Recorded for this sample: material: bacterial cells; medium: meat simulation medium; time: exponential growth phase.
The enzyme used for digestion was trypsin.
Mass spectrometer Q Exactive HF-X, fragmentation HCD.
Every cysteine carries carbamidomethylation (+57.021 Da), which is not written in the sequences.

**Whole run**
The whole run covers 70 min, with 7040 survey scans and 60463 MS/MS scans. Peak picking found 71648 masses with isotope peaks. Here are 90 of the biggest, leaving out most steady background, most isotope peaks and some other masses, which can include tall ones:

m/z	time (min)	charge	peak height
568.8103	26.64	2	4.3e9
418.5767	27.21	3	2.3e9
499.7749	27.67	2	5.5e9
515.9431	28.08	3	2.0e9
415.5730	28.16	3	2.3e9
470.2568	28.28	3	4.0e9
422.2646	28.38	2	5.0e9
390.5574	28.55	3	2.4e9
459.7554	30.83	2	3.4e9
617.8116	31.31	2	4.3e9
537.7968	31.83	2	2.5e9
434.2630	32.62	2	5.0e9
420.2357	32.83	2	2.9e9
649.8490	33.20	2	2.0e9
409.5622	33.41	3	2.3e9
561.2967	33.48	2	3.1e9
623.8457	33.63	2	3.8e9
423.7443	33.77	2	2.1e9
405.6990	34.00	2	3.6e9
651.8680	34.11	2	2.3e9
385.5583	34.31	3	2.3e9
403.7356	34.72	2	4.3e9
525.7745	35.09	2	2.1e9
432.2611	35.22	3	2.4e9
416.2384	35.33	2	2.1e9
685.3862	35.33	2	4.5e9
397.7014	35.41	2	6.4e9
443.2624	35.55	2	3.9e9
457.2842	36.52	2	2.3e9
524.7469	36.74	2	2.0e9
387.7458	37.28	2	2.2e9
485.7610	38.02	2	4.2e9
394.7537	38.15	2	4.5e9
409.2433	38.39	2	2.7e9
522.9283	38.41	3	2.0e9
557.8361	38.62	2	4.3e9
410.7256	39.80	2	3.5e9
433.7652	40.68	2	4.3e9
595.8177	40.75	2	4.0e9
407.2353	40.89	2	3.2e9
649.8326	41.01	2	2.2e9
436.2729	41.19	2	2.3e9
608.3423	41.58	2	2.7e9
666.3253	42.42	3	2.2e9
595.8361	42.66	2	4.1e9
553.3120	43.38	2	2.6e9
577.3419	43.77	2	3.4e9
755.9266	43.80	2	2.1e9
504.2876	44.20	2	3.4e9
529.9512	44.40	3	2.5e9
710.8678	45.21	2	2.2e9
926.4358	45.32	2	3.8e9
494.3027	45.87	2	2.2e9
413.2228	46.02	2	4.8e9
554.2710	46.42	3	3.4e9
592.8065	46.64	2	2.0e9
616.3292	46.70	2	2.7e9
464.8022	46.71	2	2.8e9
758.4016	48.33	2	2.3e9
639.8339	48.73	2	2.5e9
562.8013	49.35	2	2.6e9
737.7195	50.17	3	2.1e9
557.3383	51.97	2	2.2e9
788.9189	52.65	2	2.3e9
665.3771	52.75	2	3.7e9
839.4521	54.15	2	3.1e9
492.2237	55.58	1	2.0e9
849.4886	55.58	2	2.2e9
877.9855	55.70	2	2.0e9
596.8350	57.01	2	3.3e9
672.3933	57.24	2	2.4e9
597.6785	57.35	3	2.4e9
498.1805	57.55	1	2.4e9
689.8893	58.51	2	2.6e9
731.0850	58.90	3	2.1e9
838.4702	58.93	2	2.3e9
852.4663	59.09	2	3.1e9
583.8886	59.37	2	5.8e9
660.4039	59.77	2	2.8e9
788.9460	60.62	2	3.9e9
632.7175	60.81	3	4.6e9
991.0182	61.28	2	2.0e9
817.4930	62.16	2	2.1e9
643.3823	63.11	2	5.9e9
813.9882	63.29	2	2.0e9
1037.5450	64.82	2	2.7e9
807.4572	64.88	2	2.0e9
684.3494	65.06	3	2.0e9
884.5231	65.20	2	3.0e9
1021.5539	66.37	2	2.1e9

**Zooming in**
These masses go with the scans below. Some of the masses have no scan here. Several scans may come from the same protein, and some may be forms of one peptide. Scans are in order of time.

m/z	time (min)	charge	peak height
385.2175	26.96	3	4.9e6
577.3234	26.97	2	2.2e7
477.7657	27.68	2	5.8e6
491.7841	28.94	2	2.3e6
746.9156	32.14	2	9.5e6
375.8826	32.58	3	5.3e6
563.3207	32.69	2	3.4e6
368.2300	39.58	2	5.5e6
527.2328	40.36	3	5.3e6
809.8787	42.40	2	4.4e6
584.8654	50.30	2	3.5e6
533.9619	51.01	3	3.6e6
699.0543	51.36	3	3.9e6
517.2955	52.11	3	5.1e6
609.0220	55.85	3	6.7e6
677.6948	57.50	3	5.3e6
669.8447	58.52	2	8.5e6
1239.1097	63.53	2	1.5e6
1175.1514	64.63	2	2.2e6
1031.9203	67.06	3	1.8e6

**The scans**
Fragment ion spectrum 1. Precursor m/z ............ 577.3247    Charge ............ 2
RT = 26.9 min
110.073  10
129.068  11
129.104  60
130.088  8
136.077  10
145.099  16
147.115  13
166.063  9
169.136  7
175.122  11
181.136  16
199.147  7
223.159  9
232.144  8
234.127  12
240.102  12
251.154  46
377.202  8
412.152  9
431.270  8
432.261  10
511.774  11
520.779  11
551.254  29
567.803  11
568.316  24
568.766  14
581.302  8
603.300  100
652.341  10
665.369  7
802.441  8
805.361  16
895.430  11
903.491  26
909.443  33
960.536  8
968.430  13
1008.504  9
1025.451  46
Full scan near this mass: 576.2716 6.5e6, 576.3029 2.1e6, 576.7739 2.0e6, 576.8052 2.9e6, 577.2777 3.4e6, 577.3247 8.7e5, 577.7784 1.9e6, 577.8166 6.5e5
Ion assignments:
110.073 imm(H)
129.104 y1-H2O
130.088 y1-NH3
147.115 y1
223.159 a2
251.154 b2
511.774 y10-H2O²⁺
520.779 y10²⁺
568.316 precursor-H2O²⁺
802.441 y8
903.491 y9
Rank 1: LHTTSGPAIEK
Confidence: 90%
From: Holliday junction branch migration complex subunit RuvB (ruvB, A0A1D2KC19)

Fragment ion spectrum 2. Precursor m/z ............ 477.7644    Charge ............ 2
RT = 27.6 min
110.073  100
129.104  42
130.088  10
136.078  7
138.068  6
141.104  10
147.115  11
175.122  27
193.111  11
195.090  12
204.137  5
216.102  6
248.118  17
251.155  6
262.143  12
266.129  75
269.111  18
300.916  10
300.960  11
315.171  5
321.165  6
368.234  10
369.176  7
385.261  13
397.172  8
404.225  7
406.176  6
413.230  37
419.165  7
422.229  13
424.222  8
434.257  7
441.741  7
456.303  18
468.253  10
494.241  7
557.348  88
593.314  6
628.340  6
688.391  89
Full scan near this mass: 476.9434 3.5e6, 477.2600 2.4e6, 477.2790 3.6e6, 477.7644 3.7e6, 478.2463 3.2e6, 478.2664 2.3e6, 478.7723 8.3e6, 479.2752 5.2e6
Ion assignments:
110.073 imm(H)
175.122 y1
195.090 GH internal
248.118 b3-H2O
266.129 b3
269.111 HM internal
368.234 y3-NH3
369.176 a4
385.261 y3
397.172 b4
404.225 y7-H2O²⁺
413.230 y7²⁺
441.741 y8²⁺
456.303 y4
468.253 precursor-H2O²⁺
557.348 y5
688.391 y6
Rank 1: AGHMTAPLR as its M+1 isotope
Confidence: 99%
From: Holliday junction branch migration complex subunit RuvB (ruvB, A0A1D2KC19)

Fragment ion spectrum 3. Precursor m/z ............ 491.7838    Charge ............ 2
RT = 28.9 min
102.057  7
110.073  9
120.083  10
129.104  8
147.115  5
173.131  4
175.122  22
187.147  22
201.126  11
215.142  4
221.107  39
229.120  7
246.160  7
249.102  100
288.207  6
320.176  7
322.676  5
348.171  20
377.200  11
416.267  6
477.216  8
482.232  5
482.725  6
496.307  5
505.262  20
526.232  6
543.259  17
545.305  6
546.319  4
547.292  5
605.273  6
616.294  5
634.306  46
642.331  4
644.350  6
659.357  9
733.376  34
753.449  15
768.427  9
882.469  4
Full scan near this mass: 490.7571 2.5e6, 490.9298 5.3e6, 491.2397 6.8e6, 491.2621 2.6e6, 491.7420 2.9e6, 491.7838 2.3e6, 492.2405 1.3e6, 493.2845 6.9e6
Ion assignments:
110.073 imm(H)
120.083 imm(F)
147.115 y1
187.147 a2
215.142 b2
768.427 y6
Rank 1: TIFSHHLK
Confidence: 80%
From: LysR family transcriptional regulator (BTBSAS_50121, A0A1D2LPE4), if the peptide is right

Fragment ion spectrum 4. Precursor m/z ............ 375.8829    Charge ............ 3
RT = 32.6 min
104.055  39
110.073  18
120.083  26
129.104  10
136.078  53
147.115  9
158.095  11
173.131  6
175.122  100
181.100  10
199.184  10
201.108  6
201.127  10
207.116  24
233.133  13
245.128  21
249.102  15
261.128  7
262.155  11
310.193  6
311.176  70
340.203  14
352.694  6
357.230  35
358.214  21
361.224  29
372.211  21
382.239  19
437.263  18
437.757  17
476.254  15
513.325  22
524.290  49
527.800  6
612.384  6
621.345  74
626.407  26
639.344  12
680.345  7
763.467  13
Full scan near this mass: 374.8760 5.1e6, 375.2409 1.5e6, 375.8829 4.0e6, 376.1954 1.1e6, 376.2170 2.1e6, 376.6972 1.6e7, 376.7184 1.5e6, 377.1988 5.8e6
Ion assignments:
110.073 imm(H)
136.078 imm(Y)
207.116 a2
382.239 y7²⁺
527.800 y9²⁺
626.407 y6
763.467 y7
Rank 1: AYQHLGRPLA
Confidence: 90%
From: Holliday junction branch migration complex subunit RuvB (ruvB, A0A1D2KC19)

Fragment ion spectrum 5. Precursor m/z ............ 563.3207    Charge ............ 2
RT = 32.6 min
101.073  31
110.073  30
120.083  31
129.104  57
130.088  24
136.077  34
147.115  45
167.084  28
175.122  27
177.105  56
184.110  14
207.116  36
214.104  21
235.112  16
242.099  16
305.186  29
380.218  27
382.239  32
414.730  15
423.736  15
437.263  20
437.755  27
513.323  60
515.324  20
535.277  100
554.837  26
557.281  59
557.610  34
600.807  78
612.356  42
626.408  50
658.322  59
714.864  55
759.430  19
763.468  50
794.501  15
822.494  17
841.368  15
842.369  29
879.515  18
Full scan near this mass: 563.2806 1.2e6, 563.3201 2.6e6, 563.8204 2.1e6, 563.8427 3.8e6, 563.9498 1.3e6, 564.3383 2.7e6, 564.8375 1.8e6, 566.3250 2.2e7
The same neutral mass as scan 4, at another charge and at about the same time. Shared peaks include that scan's y6, y7 and y7²⁺.
Ion assignments:
101.073 imm(Q)
110.073 imm(H)
136.077 imm(Y)
207.116 a2
235.112 b2
382.239 y7²⁺
437.755 y8-NH3²⁺
513.323 y5
626.408 y6
763.468 y7
Rank 1: AYQHLGRPLA
Confidence: 90%
From: Holliday junction branch migration complex subunit RuvB (ruvB, A0A1D2KC19)

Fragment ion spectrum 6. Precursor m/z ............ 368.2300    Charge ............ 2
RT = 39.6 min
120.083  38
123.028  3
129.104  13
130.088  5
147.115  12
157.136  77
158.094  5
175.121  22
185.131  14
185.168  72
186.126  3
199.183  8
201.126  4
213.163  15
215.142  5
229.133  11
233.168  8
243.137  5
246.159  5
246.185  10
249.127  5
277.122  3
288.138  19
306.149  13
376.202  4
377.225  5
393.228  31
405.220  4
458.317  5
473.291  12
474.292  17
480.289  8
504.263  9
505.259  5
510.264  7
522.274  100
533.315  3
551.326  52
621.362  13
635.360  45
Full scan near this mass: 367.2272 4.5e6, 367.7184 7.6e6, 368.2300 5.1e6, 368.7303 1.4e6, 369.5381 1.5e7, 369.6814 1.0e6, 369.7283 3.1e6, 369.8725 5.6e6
Ion assignments:
120.083 imm(F)
129.104 y1-H2O
130.088 y1-NH3
147.115 y1
157.136 a2
185.131 b2
246.185 y2
288.138 ASF-H2O internal
306.149 ASF internal
405.220 ASFV internal
480.289 y4
533.315 y5-H2O
551.326 y5
Rank 1: AIASFVK
Confidence: 95%
From: Uncharacterized protein (CNY62_07310, A0A1D2LG39)

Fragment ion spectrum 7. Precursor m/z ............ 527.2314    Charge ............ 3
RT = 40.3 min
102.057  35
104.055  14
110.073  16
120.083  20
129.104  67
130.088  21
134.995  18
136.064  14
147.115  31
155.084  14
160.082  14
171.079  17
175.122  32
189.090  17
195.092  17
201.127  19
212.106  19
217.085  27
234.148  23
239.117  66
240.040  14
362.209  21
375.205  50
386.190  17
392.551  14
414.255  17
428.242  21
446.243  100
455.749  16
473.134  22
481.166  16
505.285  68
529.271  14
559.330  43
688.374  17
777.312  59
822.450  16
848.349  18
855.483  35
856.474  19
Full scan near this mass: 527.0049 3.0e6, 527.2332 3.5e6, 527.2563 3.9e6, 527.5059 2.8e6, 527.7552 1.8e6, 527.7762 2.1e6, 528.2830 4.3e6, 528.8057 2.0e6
Ion assignments: nothing assigned
Rank 1: unidentified

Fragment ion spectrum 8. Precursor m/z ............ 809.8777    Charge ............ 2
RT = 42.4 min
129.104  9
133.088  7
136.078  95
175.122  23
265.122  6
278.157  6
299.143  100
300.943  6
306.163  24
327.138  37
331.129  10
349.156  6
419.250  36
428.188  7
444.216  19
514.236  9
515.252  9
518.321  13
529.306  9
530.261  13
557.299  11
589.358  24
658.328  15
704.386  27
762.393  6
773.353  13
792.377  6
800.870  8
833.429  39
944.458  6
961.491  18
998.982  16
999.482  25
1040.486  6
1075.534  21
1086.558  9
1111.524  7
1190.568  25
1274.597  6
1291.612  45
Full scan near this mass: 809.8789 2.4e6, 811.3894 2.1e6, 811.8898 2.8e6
Ion assignments:
136.078 imm(Y)
175.122 y1
265.122 YT internal
299.143 a2
306.163 y2
327.138 b2
331.129 TDN internal
419.250 y3
428.188 b3
518.321 y4
589.358 y5
704.386 y6
800.870 precursor-NH3²⁺
833.429 y7
944.458 y8-NH3
961.491 y8
1075.534 y9
1190.568 y10
1274.597 y11-NH3
1291.612 y11
Rank 1: YYTDNQEDAVIMR as its M+1 isotope
Confidence: 99%
From: Ribosomal-protein-alanine N-acetyltransferase (rimI, A0A1D2JQZ4)

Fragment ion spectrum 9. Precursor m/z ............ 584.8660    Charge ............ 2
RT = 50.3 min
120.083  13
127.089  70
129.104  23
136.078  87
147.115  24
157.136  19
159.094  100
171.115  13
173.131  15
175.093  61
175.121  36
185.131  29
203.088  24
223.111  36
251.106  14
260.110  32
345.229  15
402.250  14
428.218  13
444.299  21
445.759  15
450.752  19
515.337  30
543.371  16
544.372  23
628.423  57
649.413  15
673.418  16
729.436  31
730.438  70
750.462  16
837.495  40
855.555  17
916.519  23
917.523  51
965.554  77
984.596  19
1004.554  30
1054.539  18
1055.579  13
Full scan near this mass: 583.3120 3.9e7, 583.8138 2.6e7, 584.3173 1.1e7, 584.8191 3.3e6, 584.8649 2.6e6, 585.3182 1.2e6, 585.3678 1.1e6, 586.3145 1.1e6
Ion assignments:
157.136 a2
175.121 y1
185.131 b2
402.250 y3
428.218 b4
515.337 y4
628.423 y5
855.555 y7
984.596 y8
Rank 1: IAENIIILNR
Confidence: 99%
From: Uncharacterized protein (CNY62_07655, A0A1D2LNY8)
Further peaks fit a co-eluting peptide: YSWGEVVAVR, charge 2, m/z 583.31; its peaks: b2 251.106, y3 345.229, y4 444.299, y5 543.371, y7 729.436

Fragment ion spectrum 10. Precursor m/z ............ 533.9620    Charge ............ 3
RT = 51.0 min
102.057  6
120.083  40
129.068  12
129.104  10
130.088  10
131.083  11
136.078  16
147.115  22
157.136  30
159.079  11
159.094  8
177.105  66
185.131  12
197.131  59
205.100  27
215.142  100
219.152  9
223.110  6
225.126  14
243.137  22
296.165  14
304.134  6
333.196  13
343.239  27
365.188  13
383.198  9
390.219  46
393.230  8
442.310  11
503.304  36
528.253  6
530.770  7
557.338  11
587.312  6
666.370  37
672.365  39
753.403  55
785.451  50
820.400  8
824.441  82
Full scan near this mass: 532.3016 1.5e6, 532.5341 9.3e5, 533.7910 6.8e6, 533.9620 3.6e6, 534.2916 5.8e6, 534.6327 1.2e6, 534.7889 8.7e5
Ion assignments:
157.136 a2
159.094 imm(W)
185.131 b2
296.165 b3-H2O
530.770 y8²⁺
587.312 y9²⁺
Rank 1: AIELLANWEQEKR
Confidence: 90%
From: LysR family transcriptional regulator (BTBSAS_50121, A0A1D2LPE4)

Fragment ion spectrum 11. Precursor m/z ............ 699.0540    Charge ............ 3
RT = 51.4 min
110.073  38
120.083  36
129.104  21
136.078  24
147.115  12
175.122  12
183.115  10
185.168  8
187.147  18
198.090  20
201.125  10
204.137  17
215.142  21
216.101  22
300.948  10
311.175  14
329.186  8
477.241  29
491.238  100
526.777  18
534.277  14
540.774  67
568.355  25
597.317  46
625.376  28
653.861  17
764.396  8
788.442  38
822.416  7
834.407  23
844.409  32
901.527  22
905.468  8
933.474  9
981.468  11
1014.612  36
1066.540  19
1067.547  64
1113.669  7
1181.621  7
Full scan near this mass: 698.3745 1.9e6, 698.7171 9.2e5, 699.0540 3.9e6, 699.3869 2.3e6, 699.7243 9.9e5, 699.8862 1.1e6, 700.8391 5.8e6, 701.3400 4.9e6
Ion assignments:
110.073 imm(H)
129.104 y1-H2O
136.078 imm(Y)
147.115 y1
204.137 y2
491.238 b8²⁺
540.774 b9²⁺
568.355 y6
597.317 b10²⁺
625.376 y7
653.861 b11²⁺
788.442 y8
844.409 b7
901.527 y9
981.468 b8
1014.612 y10
Rank 1: MRQEALDHVLLYGPPGLGK as its M+1 isotope
Confidence: 99%
From: Holliday junction branch migration complex subunit RuvB (ruvB, A0A1D2KC19)

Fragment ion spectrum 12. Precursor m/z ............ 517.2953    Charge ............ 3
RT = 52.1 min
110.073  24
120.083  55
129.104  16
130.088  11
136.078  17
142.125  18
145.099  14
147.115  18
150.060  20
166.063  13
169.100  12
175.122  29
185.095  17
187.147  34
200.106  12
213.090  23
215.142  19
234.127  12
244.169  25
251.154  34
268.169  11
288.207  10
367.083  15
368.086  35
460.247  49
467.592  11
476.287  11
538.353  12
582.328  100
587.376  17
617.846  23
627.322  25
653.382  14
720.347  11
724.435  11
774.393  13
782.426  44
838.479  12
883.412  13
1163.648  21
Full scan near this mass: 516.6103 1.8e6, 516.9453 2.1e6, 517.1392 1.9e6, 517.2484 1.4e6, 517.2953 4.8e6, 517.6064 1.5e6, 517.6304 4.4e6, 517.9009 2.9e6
Ion assignments:
110.073 imm(H)
175.122 y1
187.147 a2
215.142 b2
288.207 y2
476.287 y7²⁺
582.328 y9²⁺
587.376 y4
617.846 y10²⁺
724.435 y5
838.479 y6
1163.648 y9
Rank 1: ITTAPDLNHWIIR
Confidence: 99%
From: LysR family transcriptional regulator (BTBSAS_50121, A0A1D2LPE4)

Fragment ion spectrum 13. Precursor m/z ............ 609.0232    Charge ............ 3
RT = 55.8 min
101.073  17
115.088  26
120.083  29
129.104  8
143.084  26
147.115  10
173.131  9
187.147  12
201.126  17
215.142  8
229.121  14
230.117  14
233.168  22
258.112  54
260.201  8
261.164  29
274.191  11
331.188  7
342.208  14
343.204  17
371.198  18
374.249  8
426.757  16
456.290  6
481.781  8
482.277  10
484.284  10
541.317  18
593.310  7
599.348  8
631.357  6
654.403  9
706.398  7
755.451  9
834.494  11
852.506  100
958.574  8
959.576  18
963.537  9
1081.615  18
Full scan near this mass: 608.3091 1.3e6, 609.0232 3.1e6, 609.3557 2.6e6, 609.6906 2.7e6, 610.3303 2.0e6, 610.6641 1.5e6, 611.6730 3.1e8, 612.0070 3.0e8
Ion assignments:
101.073 imm(Q)
115.088 a2
120.083 imm(F)
129.104 y1-H2O
143.084 b2
147.115 y1
173.131 IS-CO internal
187.147 LT-CO internal
201.126 IS internal
215.142 LT internal
229.121 DL internal
230.117 a3
233.168 LF-CO internal
258.112 b3
260.201 y2
261.164 LF internal
342.208 DLL internal
343.204 a4
371.198 b4
374.249 LLF internal
426.757 y8²⁺
456.290 a5
481.781 y9-H2O²⁺
482.277 y9-NH3²⁺
484.284 b5
541.317 y5
593.310 PTISGH internal
631.357 b6
654.403 y6
755.451 y7
834.494 y8-H2O
852.506 y8
963.537 y9-NH3
1081.615 y10
Rank 1: AADLLFLTQPTISGHIK
Confidence: 99%
From: LysR family transcriptional regulator (BTBSAS_50121, A0A1D2LPE4)

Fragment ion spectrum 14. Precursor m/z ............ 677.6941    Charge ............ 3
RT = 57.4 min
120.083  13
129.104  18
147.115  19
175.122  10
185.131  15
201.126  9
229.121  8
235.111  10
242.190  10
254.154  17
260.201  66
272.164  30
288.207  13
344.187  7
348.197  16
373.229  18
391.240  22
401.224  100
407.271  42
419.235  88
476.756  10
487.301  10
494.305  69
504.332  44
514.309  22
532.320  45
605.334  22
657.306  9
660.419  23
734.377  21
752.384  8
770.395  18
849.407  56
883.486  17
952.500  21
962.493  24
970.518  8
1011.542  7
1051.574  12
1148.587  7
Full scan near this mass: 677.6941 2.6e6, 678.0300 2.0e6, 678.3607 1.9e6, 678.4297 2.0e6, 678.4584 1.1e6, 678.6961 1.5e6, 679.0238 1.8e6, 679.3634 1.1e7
Ion assignments:
175.122 y1
201.126 a2
229.121 b2
288.207 y2
476.756 b8-H2O²⁺
605.334 y5
657.306 b5
734.377 y6
752.384 b6-H2O
770.395 b6
849.407 y7
883.486 b7
952.500 b8-H2O
962.493 y8
970.518 b8
1051.574 b9-H2O
1148.587 y10
Rank 1: EVYHQLISVIDETSEIR
Confidence: 99%
From: Uncharacterized protein (CNY62_07310, A0A1D2LG39)

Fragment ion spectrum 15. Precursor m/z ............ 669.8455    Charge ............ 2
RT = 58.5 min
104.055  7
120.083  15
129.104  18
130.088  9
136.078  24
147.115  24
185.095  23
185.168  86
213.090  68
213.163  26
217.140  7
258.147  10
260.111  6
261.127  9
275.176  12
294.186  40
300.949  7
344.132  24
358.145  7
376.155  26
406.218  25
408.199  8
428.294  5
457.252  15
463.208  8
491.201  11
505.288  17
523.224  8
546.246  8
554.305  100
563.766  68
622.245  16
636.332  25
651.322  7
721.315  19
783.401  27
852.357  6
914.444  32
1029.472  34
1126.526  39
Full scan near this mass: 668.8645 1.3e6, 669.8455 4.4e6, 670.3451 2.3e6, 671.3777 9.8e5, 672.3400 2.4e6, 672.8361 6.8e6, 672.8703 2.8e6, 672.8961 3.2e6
Ion assignments:
104.055 imm(M)
120.083 imm(F)
129.104 y1-H2O
130.088 y1-NH3
147.115 y1
185.095 PD-CO internal
185.168 a2
213.090 PD internal
213.163 b2
258.147 y2-NH3
260.111 MQ internal
275.176 y2
344.132 PDM internal
406.218 y3
491.201 PDMF internal
505.288 y4
563.766 y9²⁺
622.245 PDMFM internal
636.332 y5
721.315 PDMFMV internal
783.401 y6
914.444 y7
1029.472 y8
1126.526 y9
Rank 1: LVPDMFMVMQK
Confidence: 99%
From: Uncharacterized protein (CNY62_07310, A0A1D2LG39)

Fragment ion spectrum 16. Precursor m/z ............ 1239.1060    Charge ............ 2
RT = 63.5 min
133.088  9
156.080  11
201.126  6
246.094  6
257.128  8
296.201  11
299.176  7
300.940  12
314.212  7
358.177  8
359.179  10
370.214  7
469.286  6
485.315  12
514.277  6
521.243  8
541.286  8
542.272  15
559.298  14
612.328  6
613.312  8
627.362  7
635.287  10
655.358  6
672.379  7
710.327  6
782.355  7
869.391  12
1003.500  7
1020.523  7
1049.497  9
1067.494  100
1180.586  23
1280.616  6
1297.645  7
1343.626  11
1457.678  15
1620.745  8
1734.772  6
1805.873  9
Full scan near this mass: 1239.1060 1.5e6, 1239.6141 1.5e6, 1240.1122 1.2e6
Ion assignments:
156.080 y1
201.126 b2
246.094 MN internal
257.128 y2
296.201 b3-H2O
299.176 NLA internal
314.212 b3
358.177 y3
359.179 LMN internal
521.243 y4
541.286 b5-H2O
542.272 b5-NH3
559.298 b5
635.287 y5
655.358 b6-NH3
672.379 b6
710.327 PTSFNY internal
782.355 y6
869.391 y7
1003.500 b9-NH3
1020.523 b9
1049.497 y9-H2O
1067.494 y9
1180.586 y10
1280.616 b11-NH3
1297.645 b11
1343.626 y11
1457.678 y12
1620.745 y13
1734.772 y14
Rank 1: ISLMNLANYNYLPTSFNYTTH
Confidence: 90%
From: Uncharacterized protein (CNY62_07655, A0A1D2LNY8)

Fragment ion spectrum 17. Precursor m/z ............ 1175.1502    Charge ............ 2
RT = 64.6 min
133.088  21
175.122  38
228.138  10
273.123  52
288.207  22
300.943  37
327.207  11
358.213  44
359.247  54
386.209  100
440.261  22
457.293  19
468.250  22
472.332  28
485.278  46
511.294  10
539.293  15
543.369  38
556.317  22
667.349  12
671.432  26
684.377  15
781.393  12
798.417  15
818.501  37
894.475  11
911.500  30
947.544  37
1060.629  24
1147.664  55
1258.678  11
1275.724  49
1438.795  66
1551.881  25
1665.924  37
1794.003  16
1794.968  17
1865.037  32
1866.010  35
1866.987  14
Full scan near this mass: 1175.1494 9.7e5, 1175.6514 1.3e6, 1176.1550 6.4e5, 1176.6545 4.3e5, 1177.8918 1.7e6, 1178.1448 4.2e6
Ion assignments:
175.122 y1
228.138 NL internal
273.123 b3
288.207 y2
327.207 NLV internal
358.213 a4
359.247 y3
386.209 b4
468.250 b5-NH3
472.332 y4
485.278 b5
539.293 b6-NH3
543.369 y5
556.317 b6
667.349 b7-NH3
671.432 y6
684.377 b7
781.393 b8-NH3
798.417 b8
818.501 y7
894.475 b9-NH3
911.500 b9
947.544 y8
1060.629 y9
1147.664 y10
1275.724 y11
1438.795 y12
1551.881 y13
1665.924 y14
Rank 1: ASNLVAQNLYQSLEFQALAIR
Confidence: 99%
From: Ribosomal-protein-alanine N-acetyltransferase (rimI, A0A1D2JQZ4)

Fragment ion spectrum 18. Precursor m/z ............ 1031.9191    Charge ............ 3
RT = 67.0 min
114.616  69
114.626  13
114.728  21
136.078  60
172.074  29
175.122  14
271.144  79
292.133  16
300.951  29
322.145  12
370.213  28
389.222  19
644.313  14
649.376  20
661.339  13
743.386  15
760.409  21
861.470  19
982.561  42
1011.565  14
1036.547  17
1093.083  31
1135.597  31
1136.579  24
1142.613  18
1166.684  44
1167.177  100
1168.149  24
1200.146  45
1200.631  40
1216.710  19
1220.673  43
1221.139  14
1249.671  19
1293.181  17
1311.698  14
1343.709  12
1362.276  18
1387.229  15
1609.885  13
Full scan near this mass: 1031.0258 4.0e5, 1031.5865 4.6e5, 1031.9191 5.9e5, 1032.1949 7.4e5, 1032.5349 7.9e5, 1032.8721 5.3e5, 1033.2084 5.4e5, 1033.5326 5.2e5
Ion assignments:
136.078 imm(Y)
172.074 b2
271.144 b3
370.213 b4
389.222 y5
644.313 b6-NH3
649.376 y7
661.339 b6
743.386 b7-NH3
760.409 b7
982.561 y10
1011.565 y20²⁺
1609.885 y16
Rank 1: GNVVYQVPTIGLQ[Deamidated]LGELTNIPHVFIGAGGK as its M+1 isotope
Confidence: 55%
Also possible: GNVVYQVPTIGLQLGELTNIPHVFIGAGGK as its M+2 isotope, 20%; GNVVYQVPTIGLQLGELTN[Deamidated]IPHVFIGAGGK as its M+1 isotope, 10%
Deamidation and a 13C precursor both add about 1 Da.
From: Uncharacterized protein (CNY62_07310, A0A1D2LG39)

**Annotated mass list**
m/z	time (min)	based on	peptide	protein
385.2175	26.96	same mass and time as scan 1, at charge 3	LHTTSGPAIEK	ruvB
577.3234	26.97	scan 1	LHTTSGPAIEK	ruvB
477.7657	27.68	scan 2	AGHMTAPLR as its M+1 isotope	ruvB
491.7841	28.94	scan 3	TIFSHHLK (uncertain)	LysR family transcriptional regulator (A0A1D2LPE4), if the peptide is right
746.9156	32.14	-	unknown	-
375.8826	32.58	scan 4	AYQHLGRPLA	ruvB
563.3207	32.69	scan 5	AYQHLGRPLA	ruvB
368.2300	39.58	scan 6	AIASFVK	Uncharacterized protein (A0A1D2LG39)
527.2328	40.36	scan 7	unknown	-
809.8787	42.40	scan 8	YYTDNQEDAVIMR as its M+1 isotope	rimI
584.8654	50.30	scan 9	IAENIIILNR	Uncharacterized protein (A0A1D2LNY8)
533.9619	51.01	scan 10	AIELLANWEQEKR	LysR family transcriptional regulator (A0A1D2LPE4)
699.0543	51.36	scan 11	MRQEALDHVLLYGPPGLGK as its M+1 isotope	ruvB
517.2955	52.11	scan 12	ITTAPDLNHWIIR	LysR family transcriptional regulator (A0A1D2LPE4)
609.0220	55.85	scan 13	AADLLFLTQPTISGHIK	LysR family transcriptional regulator (A0A1D2LPE4)
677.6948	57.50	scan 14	EVYHQLISVIDETSEIR	Uncharacterized protein (A0A1D2LG39)
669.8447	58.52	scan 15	LVPDMFMVMQK	Uncharacterized protein (A0A1D2LG39)
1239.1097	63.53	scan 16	ISLMNLANYNYLPTSFNYTTH	Uncharacterized protein (A0A1D2LNY8)
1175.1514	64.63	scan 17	ASNLVAQNLYQSLEFQALAIR	rimI
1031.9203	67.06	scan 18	GNVVYQVPTIGLQ[Deamidated]LGELTNIPHVFIGAGGK as its M+1 isotope (uncertain)	Uncharacterized protein (A0A1D2LG39)

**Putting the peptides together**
- Scans 1, 2, 4, 5 and 11: 4 peptides of Holliday junction branch migration complex subunit RuvB (ruvB, A0A1D2KC19). These scans cover residues 48-66, 81-91, 162-170 and 322-331 of its 331 residues.
- Scans 6, 14, 15 and 18: 4 peptides of Uncharacterized protein (CNY62_07310, A0A1D2LG39). These scans cover residues 11-21, 79-95, 280-309 and 314-320 of its 341 residues.
- Scans 8 and 17: 2 peptides of Ribosomal-protein-alanine N-acetyltransferase (rimI, A0A1D2JQZ4). These scans cover residues 111-131 and 134-146 of its 157 residues.
- Scans 9 and 16: 2 peptides of Uncharacterized protein (CNY62_07655, A0A1D2LNY8). These scans cover residues 63-72 and 83-103 of its 103 residues.
- Scans 10, 12 and 13: 3 peptides of LysR family transcriptional regulator (BTBSAS_50121, A0A1D2LPE4). These scans cover residues 20-36, 68-80 and 167-179 of its 280 residues. Scan 3 may belong here too.